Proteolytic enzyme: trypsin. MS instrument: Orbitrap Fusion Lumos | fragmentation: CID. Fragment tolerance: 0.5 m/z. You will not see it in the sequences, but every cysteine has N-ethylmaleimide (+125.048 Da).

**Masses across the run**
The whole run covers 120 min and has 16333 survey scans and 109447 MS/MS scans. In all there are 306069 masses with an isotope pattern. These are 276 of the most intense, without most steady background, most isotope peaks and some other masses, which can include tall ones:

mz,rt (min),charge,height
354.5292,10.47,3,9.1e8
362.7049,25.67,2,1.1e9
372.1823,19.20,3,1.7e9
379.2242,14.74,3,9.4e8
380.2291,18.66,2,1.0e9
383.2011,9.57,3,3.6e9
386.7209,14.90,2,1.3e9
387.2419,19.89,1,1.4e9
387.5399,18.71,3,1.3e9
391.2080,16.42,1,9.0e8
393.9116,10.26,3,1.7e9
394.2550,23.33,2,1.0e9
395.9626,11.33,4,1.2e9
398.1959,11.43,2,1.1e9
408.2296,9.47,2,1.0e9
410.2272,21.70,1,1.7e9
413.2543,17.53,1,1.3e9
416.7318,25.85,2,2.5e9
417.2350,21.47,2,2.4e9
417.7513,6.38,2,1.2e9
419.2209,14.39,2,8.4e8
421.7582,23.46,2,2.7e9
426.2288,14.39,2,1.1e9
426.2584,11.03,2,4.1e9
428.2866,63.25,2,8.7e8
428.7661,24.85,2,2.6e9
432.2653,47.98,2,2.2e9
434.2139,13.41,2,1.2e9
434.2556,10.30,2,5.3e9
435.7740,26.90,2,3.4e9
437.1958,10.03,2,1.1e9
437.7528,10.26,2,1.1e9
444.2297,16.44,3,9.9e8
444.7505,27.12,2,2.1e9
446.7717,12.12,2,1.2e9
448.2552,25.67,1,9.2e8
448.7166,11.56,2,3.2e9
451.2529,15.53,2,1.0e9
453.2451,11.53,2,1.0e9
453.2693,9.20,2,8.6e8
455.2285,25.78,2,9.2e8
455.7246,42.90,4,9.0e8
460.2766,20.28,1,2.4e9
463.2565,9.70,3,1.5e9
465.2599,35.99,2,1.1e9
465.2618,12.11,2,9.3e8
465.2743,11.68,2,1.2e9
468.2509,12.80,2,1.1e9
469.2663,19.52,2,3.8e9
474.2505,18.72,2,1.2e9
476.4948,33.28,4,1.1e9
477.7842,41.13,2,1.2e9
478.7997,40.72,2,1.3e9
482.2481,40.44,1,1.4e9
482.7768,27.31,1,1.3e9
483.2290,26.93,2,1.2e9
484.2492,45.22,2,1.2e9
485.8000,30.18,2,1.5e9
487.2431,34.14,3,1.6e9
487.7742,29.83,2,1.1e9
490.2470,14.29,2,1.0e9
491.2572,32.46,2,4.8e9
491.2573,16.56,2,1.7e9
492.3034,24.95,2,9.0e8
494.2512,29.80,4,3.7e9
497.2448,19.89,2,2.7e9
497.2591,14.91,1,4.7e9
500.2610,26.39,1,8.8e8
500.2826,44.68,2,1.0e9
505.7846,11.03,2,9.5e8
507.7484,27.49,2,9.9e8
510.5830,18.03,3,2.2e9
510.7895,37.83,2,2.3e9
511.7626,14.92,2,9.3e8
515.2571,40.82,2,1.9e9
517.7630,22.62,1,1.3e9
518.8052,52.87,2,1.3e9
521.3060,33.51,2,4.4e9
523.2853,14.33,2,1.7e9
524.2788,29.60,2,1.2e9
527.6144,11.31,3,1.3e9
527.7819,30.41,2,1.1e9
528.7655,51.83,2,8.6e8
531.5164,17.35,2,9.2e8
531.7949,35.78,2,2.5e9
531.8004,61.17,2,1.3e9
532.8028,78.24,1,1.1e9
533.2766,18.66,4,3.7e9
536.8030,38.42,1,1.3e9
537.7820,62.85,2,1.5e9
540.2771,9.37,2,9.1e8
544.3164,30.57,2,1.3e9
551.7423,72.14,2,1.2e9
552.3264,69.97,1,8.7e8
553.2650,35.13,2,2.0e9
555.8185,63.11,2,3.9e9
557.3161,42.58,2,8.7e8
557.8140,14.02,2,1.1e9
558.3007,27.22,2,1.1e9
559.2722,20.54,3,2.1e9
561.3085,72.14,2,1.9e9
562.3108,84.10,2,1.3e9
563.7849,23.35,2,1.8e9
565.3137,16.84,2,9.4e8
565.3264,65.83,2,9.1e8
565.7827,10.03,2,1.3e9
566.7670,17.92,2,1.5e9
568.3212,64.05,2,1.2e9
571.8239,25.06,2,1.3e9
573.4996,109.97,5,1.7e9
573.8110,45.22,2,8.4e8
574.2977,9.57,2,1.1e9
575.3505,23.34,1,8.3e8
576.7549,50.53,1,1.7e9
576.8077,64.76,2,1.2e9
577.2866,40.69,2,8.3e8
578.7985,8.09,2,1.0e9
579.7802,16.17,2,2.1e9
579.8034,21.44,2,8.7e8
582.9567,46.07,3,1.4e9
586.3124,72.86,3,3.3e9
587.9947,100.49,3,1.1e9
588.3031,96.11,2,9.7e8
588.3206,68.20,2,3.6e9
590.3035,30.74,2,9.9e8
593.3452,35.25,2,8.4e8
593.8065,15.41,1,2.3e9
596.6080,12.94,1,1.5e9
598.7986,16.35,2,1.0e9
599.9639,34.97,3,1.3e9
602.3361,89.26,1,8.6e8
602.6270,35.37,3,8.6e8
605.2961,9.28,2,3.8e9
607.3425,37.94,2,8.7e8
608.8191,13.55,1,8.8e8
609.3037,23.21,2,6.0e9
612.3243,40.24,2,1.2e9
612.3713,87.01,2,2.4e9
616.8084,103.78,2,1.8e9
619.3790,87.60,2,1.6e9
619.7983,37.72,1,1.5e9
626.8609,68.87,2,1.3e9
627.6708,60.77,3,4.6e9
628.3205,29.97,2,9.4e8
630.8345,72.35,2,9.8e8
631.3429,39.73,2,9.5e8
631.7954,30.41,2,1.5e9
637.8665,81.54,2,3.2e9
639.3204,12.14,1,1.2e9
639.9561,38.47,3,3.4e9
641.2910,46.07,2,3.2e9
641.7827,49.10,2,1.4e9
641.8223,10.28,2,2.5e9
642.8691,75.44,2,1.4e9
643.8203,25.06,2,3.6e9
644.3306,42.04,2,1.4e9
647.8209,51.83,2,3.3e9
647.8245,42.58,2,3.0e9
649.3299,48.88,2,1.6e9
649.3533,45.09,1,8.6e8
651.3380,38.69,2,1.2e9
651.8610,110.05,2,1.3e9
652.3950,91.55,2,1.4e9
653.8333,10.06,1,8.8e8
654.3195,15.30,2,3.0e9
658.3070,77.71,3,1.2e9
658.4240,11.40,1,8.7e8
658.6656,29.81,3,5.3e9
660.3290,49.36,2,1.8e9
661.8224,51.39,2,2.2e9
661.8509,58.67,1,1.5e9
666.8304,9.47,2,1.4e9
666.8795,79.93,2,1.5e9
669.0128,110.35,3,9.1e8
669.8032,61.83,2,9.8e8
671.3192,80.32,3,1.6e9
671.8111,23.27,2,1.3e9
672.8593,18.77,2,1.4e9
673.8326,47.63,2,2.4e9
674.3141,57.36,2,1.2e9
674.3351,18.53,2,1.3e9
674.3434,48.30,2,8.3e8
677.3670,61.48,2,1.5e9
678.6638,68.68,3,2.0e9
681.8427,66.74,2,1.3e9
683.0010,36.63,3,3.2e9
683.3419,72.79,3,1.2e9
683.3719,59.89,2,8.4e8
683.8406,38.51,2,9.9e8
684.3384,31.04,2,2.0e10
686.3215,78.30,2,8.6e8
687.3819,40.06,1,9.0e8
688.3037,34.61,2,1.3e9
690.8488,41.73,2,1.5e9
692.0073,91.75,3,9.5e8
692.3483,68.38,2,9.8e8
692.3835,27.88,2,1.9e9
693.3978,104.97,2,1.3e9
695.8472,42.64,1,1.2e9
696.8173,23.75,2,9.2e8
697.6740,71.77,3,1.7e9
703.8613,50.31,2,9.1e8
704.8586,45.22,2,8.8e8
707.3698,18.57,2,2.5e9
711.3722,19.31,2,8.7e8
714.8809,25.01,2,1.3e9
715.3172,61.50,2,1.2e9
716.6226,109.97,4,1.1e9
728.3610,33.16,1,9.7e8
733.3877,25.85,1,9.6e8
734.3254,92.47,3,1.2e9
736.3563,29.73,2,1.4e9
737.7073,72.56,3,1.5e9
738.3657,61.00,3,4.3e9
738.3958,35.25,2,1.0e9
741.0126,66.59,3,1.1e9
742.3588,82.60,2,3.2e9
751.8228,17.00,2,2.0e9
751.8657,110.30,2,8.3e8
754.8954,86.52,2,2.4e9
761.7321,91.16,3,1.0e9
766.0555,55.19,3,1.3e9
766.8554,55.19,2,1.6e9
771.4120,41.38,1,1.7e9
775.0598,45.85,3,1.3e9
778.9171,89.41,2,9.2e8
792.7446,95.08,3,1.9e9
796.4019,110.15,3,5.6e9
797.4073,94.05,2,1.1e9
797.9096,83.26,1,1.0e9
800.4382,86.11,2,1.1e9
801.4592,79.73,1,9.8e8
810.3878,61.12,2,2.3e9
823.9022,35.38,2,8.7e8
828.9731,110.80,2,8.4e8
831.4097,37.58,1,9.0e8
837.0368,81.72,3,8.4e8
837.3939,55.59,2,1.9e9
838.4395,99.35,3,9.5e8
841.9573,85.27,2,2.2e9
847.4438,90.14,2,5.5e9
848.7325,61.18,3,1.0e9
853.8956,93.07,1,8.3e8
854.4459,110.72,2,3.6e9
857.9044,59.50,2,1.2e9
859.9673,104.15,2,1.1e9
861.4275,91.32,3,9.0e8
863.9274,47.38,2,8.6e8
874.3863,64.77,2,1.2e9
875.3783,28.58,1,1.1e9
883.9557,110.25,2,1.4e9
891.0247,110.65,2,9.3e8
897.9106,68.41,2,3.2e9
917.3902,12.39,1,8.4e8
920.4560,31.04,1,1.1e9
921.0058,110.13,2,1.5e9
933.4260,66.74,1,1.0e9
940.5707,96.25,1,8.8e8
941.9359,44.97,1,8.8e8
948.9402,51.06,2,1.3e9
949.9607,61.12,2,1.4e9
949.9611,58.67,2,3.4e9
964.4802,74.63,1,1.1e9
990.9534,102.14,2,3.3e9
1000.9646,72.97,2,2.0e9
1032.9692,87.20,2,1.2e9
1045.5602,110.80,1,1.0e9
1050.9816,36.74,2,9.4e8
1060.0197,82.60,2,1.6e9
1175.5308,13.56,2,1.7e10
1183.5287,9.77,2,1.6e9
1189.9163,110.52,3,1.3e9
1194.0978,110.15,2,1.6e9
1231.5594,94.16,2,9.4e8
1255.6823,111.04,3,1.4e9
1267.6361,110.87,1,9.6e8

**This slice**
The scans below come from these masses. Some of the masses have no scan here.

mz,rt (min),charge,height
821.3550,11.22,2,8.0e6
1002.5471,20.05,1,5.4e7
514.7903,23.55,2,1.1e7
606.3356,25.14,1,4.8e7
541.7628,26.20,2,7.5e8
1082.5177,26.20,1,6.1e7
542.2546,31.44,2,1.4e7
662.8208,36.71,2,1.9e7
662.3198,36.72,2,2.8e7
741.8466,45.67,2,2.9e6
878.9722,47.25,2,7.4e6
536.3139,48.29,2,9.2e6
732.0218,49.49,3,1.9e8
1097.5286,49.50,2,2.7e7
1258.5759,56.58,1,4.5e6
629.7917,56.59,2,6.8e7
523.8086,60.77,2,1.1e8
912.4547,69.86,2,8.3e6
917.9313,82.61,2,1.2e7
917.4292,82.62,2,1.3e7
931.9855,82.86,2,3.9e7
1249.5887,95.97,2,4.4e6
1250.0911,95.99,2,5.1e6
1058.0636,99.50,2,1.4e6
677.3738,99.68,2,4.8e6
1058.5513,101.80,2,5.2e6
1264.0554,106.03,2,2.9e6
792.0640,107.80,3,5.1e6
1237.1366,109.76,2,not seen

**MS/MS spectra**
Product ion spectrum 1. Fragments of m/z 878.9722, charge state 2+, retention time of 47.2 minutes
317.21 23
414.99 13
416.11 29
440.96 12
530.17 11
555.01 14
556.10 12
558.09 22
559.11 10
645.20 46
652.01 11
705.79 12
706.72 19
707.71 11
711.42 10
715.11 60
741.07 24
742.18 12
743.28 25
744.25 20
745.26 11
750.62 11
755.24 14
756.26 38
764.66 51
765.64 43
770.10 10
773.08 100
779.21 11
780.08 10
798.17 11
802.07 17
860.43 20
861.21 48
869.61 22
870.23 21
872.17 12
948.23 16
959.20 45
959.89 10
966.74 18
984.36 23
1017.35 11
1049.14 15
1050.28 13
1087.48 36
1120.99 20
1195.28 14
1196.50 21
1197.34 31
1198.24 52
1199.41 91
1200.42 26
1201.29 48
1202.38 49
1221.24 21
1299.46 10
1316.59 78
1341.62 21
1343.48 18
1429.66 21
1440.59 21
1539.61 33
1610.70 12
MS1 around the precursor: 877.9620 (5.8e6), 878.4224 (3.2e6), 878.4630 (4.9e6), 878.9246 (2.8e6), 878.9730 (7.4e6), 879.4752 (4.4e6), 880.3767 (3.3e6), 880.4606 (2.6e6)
Best hit: EVVINDQSVQTQVVAK [99%]
Peak identities:
ion	m/z
y3	317.21
y4	416.11
y6	645.20
y7	773.08
y8	872.17
y9	959.20
y10	1087.48
y11	1202.38
y12	1316.59
y13	1429.66
y13(2+)	715.11
y14(2+)	764.66
b4	440.96
b5	555.01
b7	798.17
b9	984.36
b12	1341.62
b13	1440.59
b14	1539.61
b15	1610.70
y7-H2O	755.24
y12-NH3	1299.46
b6-H2O	652.01
b11-NH3	1196.50
a7	770.10
parent-H2O(2+)	869.61

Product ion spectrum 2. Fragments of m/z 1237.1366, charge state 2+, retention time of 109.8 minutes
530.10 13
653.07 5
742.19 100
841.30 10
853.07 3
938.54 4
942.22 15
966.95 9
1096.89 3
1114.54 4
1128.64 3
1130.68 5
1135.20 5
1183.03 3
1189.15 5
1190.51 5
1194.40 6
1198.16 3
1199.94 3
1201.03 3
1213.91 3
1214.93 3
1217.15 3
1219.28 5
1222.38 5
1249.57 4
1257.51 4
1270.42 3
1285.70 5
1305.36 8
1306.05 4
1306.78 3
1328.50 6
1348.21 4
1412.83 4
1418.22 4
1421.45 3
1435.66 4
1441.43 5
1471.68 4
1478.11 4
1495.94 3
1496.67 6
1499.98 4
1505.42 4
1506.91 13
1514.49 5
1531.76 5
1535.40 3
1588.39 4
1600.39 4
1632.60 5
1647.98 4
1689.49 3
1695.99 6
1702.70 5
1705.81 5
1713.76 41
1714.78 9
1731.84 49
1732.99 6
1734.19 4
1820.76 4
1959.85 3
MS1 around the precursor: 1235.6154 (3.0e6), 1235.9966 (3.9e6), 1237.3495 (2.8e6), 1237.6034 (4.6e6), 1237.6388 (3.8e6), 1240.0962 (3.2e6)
Best hit: NVQTAGSLNFIASEVTVPDANGLR [90%]
Peak identities:
ion	m/z
y5	530.10
y7	742.19
y8	841.30
y9	942.22
y12	1257.51
y13	1328.50
y16	1702.70
y19	1959.85
b16	1632.60
b17	1731.84
b15-NH3	1514.49
b17-H2O	1713.76
b17-H2O isotope	1714.78
b17 isotope	1732.99

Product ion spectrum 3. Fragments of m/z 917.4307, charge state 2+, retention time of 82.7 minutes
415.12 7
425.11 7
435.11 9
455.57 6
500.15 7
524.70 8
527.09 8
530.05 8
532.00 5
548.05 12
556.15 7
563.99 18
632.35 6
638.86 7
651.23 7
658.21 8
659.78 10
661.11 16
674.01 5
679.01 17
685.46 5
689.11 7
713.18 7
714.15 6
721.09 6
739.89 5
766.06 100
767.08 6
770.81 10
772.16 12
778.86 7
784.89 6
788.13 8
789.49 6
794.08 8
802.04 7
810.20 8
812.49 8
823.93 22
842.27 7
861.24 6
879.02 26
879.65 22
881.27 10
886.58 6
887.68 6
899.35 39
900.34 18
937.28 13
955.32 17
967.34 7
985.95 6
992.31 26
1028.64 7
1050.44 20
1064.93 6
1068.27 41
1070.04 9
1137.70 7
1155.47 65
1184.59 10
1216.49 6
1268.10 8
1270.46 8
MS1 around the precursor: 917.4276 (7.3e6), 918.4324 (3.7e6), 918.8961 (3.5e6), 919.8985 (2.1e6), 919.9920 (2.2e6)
Best hit: EYGTDIYLISDEPYR [99%]
Peak identities:
ion	m/z
y3	435.11
y4	563.99
y6	766.06
y7	879.02
y8	992.31
y9	1155.47
b7	842.27
b8	955.32
b9	1068.27
b11	1270.46
y7-H2O	861.24
b5-H2O	548.05
b8-H2O	937.28
b9-H2O	1050.44
a6	651.23
b6-H2O or y5-H2O	661.11
y5 or b6	679.01
y6 isotope	767.08

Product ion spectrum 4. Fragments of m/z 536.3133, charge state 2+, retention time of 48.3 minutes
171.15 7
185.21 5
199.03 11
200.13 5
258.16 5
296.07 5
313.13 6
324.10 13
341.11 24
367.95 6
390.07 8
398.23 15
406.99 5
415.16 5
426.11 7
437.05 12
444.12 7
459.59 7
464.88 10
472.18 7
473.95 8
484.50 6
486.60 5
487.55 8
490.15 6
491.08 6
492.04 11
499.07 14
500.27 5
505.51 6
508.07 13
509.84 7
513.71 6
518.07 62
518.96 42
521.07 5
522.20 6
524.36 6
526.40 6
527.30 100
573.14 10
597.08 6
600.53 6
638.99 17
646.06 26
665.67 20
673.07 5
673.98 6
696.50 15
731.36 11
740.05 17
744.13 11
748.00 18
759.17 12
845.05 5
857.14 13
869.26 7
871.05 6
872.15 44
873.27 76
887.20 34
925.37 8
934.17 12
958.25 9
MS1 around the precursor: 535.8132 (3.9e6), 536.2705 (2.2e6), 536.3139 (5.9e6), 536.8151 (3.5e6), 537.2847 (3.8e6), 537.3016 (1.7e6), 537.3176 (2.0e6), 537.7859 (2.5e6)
Best hit: VVNLFTGPPK [99%]
Peak identities:
ion	m/z
y3	341.11
y4	398.23
y5	499.07
y6	646.06
y7	759.17
y8	873.27
y8(2+)	437.05
y9(2+)	486.60
b2	199.03
b3	313.13
b4	426.11
b5	573.14
b7	731.36
b9	925.37
b3-NH3	296.07
a2	171.15
y3-NH3 or y6(2+)	324.10
parent-H2O(2+)	527.30
y5 isotope	500.27

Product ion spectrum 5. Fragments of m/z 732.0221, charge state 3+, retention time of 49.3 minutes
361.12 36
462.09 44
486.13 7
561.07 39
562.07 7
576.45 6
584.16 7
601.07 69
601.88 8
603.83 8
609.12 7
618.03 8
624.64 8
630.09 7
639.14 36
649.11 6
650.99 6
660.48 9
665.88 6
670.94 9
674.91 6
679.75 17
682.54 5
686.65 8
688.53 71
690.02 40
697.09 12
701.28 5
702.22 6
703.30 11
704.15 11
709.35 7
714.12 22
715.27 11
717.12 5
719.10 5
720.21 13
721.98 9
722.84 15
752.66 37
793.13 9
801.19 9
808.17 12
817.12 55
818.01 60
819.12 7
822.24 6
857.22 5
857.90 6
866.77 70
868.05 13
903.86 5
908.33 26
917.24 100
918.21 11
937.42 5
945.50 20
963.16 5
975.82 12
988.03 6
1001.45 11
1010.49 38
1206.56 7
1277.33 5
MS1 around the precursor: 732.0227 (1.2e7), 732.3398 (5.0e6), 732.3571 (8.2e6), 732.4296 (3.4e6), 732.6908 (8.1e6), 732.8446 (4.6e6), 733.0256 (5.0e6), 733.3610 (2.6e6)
Best hit: GWSQTRPTYEAVQEVTGER [99%]
Peak identities:
ion	m/z
y3	361.12
y4	462.09
y5	561.07
y6	690.02
y8	917.24
y15(2+)	868.05
y17(2+)	975.82
y17(3+)	650.99
b10	1206.56
b10(2+)	603.83
b11	1277.33
b11(2+)	639.14
b12(2+)	688.53
b13(2+)	752.66
b14(2+)	817.12
b15(2+)	866.77
b18(2+)	1010.49
y7-NH3	801.19
b12-H2O(2+)	679.75
b14-H2O(2+)	808.17
b15-H2O(2+)	857.90
b16-H2O(2+)	908.33
b18-H2O(2+)	1001.45
y14(2+) or y7	818.01
y5 isotope	562.07
y8 isotope	918.21

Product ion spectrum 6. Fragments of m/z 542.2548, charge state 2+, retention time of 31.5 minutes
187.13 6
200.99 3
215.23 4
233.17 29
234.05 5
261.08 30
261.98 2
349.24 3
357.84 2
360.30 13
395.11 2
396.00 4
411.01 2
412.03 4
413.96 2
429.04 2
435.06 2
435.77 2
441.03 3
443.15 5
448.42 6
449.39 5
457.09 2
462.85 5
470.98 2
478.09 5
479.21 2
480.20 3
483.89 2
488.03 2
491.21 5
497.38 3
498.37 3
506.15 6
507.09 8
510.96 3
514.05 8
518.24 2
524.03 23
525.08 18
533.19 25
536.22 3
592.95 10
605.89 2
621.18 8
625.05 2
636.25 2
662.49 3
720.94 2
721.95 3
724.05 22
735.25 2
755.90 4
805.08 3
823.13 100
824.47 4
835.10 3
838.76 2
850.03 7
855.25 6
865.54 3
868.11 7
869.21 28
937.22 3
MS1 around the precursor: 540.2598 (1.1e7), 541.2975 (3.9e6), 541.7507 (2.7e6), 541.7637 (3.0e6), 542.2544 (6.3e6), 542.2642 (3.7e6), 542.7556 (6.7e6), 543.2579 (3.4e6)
Best hit: FIVMDEN[+0.9840]SK [99%]
Peak identities:
ion	m/z
y3	349.24
y4	478.09
y5	592.95
y6	724.05
y7	823.13
b2	261.08
b3	360.30
b4	491.21
b6	735.25
b8	937.22
a2	233.17
parent-H2O(2+)	533.19
y4 isotope	479.21

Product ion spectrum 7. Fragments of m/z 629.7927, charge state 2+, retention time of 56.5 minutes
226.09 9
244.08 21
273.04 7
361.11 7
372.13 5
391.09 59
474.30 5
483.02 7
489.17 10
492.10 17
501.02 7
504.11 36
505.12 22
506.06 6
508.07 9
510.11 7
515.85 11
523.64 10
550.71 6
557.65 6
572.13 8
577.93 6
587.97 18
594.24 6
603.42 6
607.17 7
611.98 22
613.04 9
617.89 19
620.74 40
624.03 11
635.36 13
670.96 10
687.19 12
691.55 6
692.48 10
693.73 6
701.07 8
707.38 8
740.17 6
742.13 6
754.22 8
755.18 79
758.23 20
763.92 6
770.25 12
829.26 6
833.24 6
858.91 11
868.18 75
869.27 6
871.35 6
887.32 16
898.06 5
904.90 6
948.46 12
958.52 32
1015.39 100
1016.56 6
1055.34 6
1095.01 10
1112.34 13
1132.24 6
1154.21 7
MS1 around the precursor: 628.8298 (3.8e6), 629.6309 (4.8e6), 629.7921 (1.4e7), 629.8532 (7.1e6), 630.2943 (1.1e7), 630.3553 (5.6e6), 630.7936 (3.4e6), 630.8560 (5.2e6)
Best hit: NEFLMNDTFK [99%]
Peak identities:
ion	m/z
y4	510.11
y6	755.18
y7	868.18
y8	1015.39
y8(2+)	508.07
b2	244.08
b3	391.09
b4	504.11
b9	1112.34
y4-H2O	492.10
b2-H2O	226.09
parent-H2O(2+)	620.74
y7 isotope	869.27
y8 isotope	1016.56

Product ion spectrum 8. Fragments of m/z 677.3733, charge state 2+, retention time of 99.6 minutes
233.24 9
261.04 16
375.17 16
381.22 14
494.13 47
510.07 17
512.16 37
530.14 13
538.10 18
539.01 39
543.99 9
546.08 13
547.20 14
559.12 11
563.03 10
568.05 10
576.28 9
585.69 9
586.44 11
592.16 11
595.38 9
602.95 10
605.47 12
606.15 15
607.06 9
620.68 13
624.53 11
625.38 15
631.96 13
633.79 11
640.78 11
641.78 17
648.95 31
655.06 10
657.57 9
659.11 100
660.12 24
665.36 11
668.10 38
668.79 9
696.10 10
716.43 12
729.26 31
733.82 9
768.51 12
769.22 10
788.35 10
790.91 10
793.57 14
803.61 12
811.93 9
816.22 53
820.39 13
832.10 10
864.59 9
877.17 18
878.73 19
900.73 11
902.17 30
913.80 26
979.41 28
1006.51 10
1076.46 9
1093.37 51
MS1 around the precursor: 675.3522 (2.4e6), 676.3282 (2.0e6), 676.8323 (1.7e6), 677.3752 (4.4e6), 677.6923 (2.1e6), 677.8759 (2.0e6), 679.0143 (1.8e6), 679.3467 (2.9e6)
Best hit: LFNYSGLDLLAK [99%]
Peak identities:
ion	m/z
y5	559.12
y7	729.26
y8	816.22
y9	979.41
y10	1093.37
y10(2+)	547.20
y11(2+)	620.68
b2	261.04
b3	375.17
b4	538.10
y10-NH3	1076.46
a4	510.07
parent-H2O(2+)	668.10

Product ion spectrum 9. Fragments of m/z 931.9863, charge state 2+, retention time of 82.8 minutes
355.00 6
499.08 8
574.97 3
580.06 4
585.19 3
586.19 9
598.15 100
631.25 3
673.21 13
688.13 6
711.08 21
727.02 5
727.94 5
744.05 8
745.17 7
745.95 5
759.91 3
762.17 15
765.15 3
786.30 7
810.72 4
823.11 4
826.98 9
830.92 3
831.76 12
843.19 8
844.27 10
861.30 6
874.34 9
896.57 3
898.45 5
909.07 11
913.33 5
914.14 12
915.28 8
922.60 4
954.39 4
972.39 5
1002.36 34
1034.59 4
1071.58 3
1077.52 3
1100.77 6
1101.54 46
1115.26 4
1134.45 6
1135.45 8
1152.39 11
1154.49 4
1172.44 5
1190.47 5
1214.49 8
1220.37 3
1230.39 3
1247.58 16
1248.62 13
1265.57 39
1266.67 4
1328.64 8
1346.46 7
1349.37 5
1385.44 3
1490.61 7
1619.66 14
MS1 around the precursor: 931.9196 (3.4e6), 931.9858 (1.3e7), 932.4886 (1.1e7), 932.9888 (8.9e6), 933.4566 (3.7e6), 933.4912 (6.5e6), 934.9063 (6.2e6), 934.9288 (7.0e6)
Best hit: SIYNGNIVAGYIPGAEPK [99%]
Peak identities:
ion	m/z
y6	598.15
y7	711.08
y8	874.34
y10	1002.36
y11	1101.54
y12	1214.49
y13	1328.64
y16(2+)	831.76
b7	762.17
b8	861.30
b11	1152.39
b12	1265.57
b15	1490.61
b16	1619.66
y3-H2O	355.00
y6-H2O	580.06
y9-H2O	913.33
b6-H2O	631.25
b8-H2O	843.19
b8-NH3	844.27
b10-NH3	972.39
b11-H2O	1134.45
b11-NH3	1135.45
b12-H2O	1247.58
b12-H2O isotope	1248.62
b12 isotope	1266.67

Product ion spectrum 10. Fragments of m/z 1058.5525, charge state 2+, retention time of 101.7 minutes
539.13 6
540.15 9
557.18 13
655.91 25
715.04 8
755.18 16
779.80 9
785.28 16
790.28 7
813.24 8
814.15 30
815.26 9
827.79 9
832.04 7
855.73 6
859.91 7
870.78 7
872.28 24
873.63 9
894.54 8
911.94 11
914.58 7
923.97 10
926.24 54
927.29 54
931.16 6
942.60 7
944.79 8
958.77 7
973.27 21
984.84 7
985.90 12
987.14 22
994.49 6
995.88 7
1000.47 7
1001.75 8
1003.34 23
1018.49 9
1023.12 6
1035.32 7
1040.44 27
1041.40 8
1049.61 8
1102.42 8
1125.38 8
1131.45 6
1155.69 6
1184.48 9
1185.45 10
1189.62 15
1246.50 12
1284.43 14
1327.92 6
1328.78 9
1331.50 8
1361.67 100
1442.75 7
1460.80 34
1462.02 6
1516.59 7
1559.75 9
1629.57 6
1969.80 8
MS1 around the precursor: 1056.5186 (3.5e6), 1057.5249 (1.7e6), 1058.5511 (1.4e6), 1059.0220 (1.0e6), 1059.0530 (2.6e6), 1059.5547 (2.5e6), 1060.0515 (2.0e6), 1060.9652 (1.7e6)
Best hit: AVVDGDVVN[+0.9840]GSVMSGQIAGLVK [99%]
Peak identities:
ion	m/z
y8	785.28
y9	872.28
y10	1003.34
y11	1102.42
y12	1189.62
y13	1246.50
y14	1361.67
y15	1460.80
y16	1559.75
y19(2+)	923.97
y20(2+)	973.27
y21(2+)	1023.12
b6	557.18
b7	655.91
b8	755.18
b14	1331.50
b16	1516.59
b17	1629.57
b21	1969.80
y15-H2O	1442.75
b6-H2O	539.13
parent-H2O(2+)	1049.61

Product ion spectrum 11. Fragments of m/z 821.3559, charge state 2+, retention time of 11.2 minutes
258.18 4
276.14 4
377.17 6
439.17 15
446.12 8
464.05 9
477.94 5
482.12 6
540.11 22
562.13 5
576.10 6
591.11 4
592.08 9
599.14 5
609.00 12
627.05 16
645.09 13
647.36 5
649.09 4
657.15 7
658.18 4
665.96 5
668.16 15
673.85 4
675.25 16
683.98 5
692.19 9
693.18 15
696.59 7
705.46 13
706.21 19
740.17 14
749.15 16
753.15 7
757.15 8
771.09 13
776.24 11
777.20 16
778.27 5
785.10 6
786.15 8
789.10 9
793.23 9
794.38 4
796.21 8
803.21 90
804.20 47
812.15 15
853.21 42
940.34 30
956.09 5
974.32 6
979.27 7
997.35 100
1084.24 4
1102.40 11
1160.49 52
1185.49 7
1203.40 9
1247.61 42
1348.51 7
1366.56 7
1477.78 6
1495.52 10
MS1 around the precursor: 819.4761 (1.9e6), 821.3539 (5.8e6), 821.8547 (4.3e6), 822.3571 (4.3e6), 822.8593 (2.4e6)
Best hit: GSSYSYGSGQQTYEK [99%]
Peak identities:
ion	m/z
y2	276.14
y3	439.17
y4	540.11
y5	668.16
y6	796.21
y7	853.21
y8	940.34
y9	997.35
y10	1160.49
y11	1247.61
y12(2+)	706.21
y13(2+)	749.15
y14(2+)	793.23
b5	482.12
b6	645.09
b8	789.10
b10	974.32
b11	1102.40
b12	1203.40
b13	1366.56
b14	1495.52
y2-H2O	258.18
y9-H2O	979.27
b4-H2O	377.17
b5-H2O	464.05
b6-H2O	627.05
b8-H2O	771.09
b11-H2O	1084.24
b12-H2O	1185.49
b13-H2O	1348.51
parent-H2O(2+)	812.15

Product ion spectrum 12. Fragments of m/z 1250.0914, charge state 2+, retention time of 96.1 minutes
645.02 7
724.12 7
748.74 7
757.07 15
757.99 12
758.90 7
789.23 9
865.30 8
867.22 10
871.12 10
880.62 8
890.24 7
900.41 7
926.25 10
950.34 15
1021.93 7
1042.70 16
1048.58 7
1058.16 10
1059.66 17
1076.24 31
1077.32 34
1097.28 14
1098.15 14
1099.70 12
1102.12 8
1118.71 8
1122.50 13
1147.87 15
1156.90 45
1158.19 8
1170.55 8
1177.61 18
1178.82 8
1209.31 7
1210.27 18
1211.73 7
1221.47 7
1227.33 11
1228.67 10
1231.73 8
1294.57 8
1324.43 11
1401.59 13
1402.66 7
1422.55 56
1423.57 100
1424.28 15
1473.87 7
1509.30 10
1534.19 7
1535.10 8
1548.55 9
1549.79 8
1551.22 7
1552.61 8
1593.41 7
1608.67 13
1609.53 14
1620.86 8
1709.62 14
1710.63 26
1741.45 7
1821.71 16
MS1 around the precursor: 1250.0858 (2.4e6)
Best hit: ADPLTYQTGEPDIFAGGDVYSGPK with an M+1 precursor [90%]
Peak identities:
ion	m/z
y10	950.34
y11	1097.28
y12	1210.27
y14	1422.55
y16	1608.67
y17	1709.62
y22(2+)	1156.90
b7	789.23
b8	890.24
b10	1076.24
b13	1401.59
b14	1548.55
b10-H2O	1058.16
b13 isotope	1402.66
y16 isotope	1609.53

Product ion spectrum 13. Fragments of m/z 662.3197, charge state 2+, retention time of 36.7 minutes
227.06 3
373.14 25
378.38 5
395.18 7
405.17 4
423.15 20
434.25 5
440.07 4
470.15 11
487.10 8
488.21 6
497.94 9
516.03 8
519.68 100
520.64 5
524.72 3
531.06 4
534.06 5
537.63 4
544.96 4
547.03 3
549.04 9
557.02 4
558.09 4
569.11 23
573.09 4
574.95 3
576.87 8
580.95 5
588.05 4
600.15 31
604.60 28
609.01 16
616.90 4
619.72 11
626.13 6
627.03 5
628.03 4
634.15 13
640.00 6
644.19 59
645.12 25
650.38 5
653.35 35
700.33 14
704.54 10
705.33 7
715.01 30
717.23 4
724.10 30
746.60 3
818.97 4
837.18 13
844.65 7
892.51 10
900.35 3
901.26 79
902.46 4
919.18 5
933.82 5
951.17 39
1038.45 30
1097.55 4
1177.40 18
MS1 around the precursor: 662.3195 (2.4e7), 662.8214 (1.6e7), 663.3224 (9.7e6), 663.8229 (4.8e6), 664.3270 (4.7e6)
Best hit: DAVHWDINPEK [99%]
Peak identities:
ion	m/z
y3	373.14
y4	487.10
y5	600.15
y6	715.01
y7	901.26
y8	1038.45
y8(2+)	519.68
y9(2+)	569.11
y10(2+)	604.60
b4	423.15
b5	609.01
b6	724.10
b7	837.18
b8	951.17
b10	1177.40
y4-NH3	470.15
b4-H2O	405.17
a4	395.18
parent-H2O(2+)	653.35
y7 isotope	902.46

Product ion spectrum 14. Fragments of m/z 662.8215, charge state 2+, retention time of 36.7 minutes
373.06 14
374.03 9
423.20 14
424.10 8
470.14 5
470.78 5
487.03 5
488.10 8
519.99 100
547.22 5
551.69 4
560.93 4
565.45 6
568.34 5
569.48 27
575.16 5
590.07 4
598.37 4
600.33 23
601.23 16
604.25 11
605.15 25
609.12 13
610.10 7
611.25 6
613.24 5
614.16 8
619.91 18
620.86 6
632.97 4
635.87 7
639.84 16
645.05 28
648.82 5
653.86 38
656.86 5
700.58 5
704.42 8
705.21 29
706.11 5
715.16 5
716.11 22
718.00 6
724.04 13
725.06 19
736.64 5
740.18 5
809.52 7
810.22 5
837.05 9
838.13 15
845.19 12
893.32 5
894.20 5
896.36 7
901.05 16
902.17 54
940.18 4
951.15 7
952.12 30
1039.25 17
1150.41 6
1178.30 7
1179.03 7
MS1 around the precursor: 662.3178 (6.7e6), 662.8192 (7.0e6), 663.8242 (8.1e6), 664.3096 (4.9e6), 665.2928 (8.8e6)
Best hit: DAVHWDINPEK with an M+1 precursor [98%]
Peak identities:
ion	m/z
y3	373.06
y4	487.03
y5	600.33
y6	715.16
y8(2+)	519.99
y9(2+)	569.48
y10(2+)	605.15
b4	423.20
b5	609.12
b6	724.04
b7	837.05
b8	951.15
y4-NH3	470.14
b5 isotope	610.10

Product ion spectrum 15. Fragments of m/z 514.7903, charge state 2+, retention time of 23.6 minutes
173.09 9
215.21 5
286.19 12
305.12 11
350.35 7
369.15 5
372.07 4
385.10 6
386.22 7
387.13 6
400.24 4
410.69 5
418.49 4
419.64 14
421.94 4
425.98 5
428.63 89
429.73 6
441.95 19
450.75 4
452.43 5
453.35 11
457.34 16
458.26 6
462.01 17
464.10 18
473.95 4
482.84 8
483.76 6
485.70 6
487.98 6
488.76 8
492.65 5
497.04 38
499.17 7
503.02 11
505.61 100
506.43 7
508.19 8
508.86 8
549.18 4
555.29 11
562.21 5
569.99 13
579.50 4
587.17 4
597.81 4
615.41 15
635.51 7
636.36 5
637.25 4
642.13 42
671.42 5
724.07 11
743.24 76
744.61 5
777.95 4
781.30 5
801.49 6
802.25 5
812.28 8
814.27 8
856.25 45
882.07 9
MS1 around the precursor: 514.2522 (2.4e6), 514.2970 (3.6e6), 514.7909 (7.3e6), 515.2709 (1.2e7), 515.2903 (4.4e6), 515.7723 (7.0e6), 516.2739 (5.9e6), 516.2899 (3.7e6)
Best hit: TALTSLHGTK [99%]
Peak identities:
ion	m/z
y3	305.12
y4	441.95
y5	555.29
y6	642.13
y7	743.24
y8	856.25
y8(2+)	428.63
y9(2+)	464.10
b2	173.09
b3	286.19
b5	473.95
b6	587.17
b7	724.07
b8	781.30
b9	882.07
y8-H2O(2+)	419.64
b4-H2O	369.15
parent-H2O(2+)	505.61

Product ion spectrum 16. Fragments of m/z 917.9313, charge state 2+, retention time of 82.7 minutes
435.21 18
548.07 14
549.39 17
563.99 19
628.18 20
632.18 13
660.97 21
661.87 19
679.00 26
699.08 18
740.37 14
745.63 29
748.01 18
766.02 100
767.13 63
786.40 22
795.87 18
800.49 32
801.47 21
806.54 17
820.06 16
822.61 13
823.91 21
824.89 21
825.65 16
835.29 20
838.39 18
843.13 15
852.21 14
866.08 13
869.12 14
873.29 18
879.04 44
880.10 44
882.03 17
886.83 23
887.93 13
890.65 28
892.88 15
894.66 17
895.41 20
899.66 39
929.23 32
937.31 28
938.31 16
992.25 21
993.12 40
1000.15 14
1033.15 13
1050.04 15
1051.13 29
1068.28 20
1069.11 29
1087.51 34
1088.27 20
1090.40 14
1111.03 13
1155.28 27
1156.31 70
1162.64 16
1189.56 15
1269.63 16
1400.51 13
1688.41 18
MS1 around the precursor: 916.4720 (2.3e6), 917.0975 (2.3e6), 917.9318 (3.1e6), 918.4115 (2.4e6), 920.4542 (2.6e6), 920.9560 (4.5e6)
Best hit: EYGTDIYLISDEPYR with an M+1 precursor [99%]
Peak identities:
ion	m/z
y4	563.99
y6	766.02
y7	879.04
y8	992.25
b9	1068.28
b6-H2O or y5-H2O	660.97
y5 or b6	679.00
y9 or b10	1155.28
y6 isotope	767.13

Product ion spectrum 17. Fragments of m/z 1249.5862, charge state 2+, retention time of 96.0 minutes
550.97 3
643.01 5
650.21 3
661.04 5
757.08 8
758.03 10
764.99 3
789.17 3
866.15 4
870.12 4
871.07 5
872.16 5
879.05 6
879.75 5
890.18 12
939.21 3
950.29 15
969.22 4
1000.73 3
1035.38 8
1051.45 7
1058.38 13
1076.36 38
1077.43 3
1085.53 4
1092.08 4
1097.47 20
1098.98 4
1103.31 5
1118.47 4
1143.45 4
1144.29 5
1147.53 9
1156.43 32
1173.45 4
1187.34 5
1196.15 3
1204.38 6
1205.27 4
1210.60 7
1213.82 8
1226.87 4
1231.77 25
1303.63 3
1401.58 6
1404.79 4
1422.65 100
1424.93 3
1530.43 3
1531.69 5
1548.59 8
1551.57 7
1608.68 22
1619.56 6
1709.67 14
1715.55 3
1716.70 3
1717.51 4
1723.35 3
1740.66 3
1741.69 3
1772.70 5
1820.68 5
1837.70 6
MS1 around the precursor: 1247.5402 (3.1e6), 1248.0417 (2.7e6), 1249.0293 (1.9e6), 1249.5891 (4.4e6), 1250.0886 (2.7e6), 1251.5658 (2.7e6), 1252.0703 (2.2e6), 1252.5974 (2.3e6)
Best hit: ADPLTYQTGEPDIFAGGDVYSGPK [99%]
Peak identities:
ion	m/z
y6	650.21
y10	950.29
y11	1097.47
y12	1210.60
y14	1422.65
y15	1551.57
y16	1608.68
y17	1709.67
y18	1837.70
y20(2+)	1051.45
b7	789.17
b8	890.18
b10	1076.36
b11	1173.45
b13	1401.58
b14	1548.59
b15	1619.56
y22-H2O(2+)	1147.53
b10-H2O	1058.38
b14-NH3	1531.69
b11-NH3 or y22(2+)	1156.43
b10 isotope	1077.43

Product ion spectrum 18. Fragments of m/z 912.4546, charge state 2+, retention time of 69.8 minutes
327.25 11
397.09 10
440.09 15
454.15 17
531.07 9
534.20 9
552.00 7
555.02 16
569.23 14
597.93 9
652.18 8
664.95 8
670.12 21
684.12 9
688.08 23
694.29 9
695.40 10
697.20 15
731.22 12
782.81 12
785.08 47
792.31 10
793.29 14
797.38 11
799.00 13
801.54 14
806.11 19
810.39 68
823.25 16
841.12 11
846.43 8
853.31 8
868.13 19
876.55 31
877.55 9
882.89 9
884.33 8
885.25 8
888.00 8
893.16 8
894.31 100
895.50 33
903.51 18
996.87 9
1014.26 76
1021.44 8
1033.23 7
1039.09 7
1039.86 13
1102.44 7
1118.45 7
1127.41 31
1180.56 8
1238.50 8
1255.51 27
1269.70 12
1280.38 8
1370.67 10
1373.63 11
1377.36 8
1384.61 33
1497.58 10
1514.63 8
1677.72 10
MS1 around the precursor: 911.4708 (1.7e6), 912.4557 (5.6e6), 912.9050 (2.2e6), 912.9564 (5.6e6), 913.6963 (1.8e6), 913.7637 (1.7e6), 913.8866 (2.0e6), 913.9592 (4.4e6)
Best hit: VINIEQLTQDDTGSYK [99%]
Peak identities:
ion	m/z
y3	397.09
y4	454.15
y5	555.02
y6	670.12
y7	785.08
y9	1014.26
y10	1127.41
y11	1255.51
y12	1384.61
y13	1497.58
b3	327.25
b4	440.09
b5	569.23
b6	697.20
b7	810.39
b11	1269.70
b12	1370.67
b14	1514.63
b15	1677.72
y6-H2O	652.18
y11-NH3	1238.50
b5-NH3	552.00
b7-H2O	792.31
b7-NH3	793.29
b8-NH3	894.31
b9-H2O	1021.44
parent-H2O(2+)	903.51
b8-NH3 isotope	895.50

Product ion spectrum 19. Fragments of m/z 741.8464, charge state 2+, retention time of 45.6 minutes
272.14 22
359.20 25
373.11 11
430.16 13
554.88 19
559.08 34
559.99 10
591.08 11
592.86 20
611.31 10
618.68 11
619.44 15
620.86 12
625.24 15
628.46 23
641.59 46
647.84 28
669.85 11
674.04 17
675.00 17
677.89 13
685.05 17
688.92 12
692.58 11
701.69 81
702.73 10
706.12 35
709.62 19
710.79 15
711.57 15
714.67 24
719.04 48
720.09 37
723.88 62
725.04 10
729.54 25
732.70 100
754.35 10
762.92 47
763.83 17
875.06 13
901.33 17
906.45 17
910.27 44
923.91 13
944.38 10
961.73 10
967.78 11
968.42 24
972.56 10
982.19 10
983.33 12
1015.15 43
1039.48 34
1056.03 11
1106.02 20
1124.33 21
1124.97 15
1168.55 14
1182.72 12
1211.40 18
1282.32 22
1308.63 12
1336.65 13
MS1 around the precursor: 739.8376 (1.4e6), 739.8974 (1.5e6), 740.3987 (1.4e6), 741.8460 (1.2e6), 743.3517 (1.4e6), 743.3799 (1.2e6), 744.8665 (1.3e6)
Best hit: TVNEEFGFEASPR [99%]
Peak identities:
ion	m/z
y2	272.14
y3	359.20
y4	430.16
y5	559.08
y6	706.12
y7	762.92
y8	910.27
y9	1039.48
y10	1168.55
y11	1282.32
y11(2+)	641.59
b10	1124.33
b11	1211.40
parent-H2O(2+)	732.70
y5 isotope	559.99
y7 isotope	763.83

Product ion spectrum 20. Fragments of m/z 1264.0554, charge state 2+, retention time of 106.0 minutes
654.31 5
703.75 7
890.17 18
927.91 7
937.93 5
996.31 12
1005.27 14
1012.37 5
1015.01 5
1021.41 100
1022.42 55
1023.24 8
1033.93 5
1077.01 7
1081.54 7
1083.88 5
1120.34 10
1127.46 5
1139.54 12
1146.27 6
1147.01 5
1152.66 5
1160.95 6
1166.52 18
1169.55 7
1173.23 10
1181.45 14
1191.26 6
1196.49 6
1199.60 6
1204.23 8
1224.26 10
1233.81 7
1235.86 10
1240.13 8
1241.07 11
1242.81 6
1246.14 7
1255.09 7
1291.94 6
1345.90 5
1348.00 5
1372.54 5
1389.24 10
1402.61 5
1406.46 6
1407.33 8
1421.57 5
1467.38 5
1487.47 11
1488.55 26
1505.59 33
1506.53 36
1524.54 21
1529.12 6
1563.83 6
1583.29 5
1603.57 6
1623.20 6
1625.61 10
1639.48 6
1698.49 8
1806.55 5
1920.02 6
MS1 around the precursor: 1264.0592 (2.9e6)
Best hit: EAGYDWSDDMVHVPFGMVTQGGK with an M+1 precursor [40%]; alternatively EAGYDWSDDMVHVPFGMVTQ[+0.9840]GGK [20%]
The extra dalton could be deamidation or an isotope peak.
Peak identities under the best match:
ion	m/z
y10	1021.41
y11	1120.34
y18(2+)	996.31
b12	1406.46
b13	1505.59
b16	1806.55
y14 or b13-H2O	1487.47
y10 isotope	1022.42
b13 isotope	1506.53

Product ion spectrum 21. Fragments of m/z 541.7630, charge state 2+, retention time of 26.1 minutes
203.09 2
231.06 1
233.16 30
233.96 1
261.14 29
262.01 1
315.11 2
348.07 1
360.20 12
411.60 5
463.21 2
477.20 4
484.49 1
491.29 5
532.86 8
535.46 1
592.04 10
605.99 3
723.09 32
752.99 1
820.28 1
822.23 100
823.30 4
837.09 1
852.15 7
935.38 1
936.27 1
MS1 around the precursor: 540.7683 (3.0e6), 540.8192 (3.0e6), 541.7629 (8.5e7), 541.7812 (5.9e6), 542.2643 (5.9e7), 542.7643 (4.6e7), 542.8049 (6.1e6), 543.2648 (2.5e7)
Relative to scan 6, this peptide measures about 0.98 Da lighter. Shared peaks include that scan's b2, b3 and b4.
Best hit: FIVMDENSK [99%]
Peak identities:
ion	m/z
y3	348.07
y4	477.20
y5	592.04
y6	723.09
y7	822.23
y7(2+)	411.60
b2	261.14
b3	360.20
b4	491.29
b5	605.99
a2	233.16
a4	463.21
parent-H2O(2+)	532.86
y7 isotope	823.30

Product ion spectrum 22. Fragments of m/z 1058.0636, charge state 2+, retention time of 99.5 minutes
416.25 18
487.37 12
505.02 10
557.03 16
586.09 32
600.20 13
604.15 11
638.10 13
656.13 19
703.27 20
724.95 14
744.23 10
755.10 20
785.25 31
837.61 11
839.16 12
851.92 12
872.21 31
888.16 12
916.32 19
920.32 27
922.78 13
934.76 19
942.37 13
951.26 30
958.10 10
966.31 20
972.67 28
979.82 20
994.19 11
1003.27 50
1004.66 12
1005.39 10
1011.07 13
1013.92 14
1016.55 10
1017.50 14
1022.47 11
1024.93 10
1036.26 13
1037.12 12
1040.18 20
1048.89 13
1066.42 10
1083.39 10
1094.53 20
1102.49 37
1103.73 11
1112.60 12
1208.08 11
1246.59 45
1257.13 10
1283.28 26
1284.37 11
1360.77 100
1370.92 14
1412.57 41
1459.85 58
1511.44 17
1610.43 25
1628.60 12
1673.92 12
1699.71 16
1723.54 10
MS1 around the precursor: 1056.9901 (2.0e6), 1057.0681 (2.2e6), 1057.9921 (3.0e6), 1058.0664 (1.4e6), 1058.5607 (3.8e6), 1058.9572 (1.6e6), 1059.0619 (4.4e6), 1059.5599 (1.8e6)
Relative to scan 10, the neutral mass is about 0.98 Da lighter. Shared peaks include that scan's b6, b7, b8, y8, y9, y10, y11 and y13.
Best hit: AVVDGDVVNGSVMSGQIAGLVK [99%]
Peak identities:
ion	m/z
y4	416.25
y5	487.37
y6	600.20
y8	785.25
y9	872.21
y10	1003.27
y11	1102.49
y13	1246.59
y14	1360.77
y15	1459.85
y17	1673.92
y17(2+)	837.61
y21(2+)	1022.47
b6	557.03
b7	656.13
b8	755.10
b12	1112.60
b17	1628.60
b18	1699.71
b7-H2O	638.10
b12-H2O	1094.53
parent-H2O(2+)	1048.89

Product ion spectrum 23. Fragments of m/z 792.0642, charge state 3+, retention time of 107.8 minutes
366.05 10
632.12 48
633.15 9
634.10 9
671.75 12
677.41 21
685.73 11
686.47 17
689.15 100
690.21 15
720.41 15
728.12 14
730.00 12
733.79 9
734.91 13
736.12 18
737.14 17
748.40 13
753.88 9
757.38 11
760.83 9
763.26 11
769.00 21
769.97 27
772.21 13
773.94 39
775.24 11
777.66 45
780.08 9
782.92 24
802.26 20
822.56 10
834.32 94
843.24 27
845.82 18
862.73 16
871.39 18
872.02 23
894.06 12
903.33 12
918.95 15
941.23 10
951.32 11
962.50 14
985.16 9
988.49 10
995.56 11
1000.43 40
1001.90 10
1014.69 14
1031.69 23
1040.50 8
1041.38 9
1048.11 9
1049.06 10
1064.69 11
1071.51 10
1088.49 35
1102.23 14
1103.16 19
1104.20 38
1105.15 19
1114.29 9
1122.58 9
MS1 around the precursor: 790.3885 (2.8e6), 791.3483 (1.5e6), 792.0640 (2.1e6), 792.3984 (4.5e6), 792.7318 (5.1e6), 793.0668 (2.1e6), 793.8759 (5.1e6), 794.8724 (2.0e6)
Best hit: VGAEAEFTGHMLEVTLGPGMLSK [55%]
Peak identities:
ion	m/z
y6	632.12
y7	689.15
y8	802.26
y9	903.33
b14(2+)	736.12
b16(2+)	843.24
b17(2+)	872.02
y19-H2O(2+)	1000.43
b15-H2O(2+)	777.66
b16-H2O(2+) or a9	834.32
y6 isotope	633.15
y7 isotope	690.21

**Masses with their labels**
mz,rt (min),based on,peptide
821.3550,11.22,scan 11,GSSYSYGSGQQTYEK
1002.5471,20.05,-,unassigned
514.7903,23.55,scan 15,TALTSLHGTK
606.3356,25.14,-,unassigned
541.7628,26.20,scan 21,FIVMDENSK
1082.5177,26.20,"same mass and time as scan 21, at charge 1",FIVMDENSK
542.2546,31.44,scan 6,FIVMDEN[+0.9840]SK
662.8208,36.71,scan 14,DAVHWDINPEK with an M+1 precursor
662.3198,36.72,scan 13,DAVHWDINPEK
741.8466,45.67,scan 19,TVNEEFGFEASPR
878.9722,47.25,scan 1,EVVINDQSVQTQVVAK
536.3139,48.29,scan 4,VVNLFTGPPK
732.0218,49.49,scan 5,GWSQTRPTYEAVQEVTGER
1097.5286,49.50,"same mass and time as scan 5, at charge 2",GWSQTRPTYEAVQEVTGER
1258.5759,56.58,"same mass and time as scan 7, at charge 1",NEFLMNDTFK
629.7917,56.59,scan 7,NEFLMNDTFK
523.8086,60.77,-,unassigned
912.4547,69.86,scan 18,VINIEQLTQDDTGSYK
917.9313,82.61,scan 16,EYGTDIYLISDEPYR with an M+1 precursor
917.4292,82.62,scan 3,EYGTDIYLISDEPYR
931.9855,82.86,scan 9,SIYNGNIVAGYIPGAEPK
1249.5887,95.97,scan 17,ADPLTYQTGEPDIFAGGDVYSGPK
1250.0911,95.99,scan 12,ADPLTYQTGEPDIFAGGDVYSGPK with an M+1 precursor
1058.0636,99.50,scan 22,AVVDGDVVNGSVMSGQIAGLVK
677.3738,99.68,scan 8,LFNYSGLDLLAK
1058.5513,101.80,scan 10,AVVDGDVVN[+0.9840]GSVMSGQIAGLVK
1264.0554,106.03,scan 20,EAGYDWSDDMVHVPFGMVTQGGK with an M+1 precursor (only a guess)
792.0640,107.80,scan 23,VGAEAEFTGHMLEVTLGPGMLSK (uncertain)
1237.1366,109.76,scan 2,NVQTAGSLNFIASEVTVPDANGLR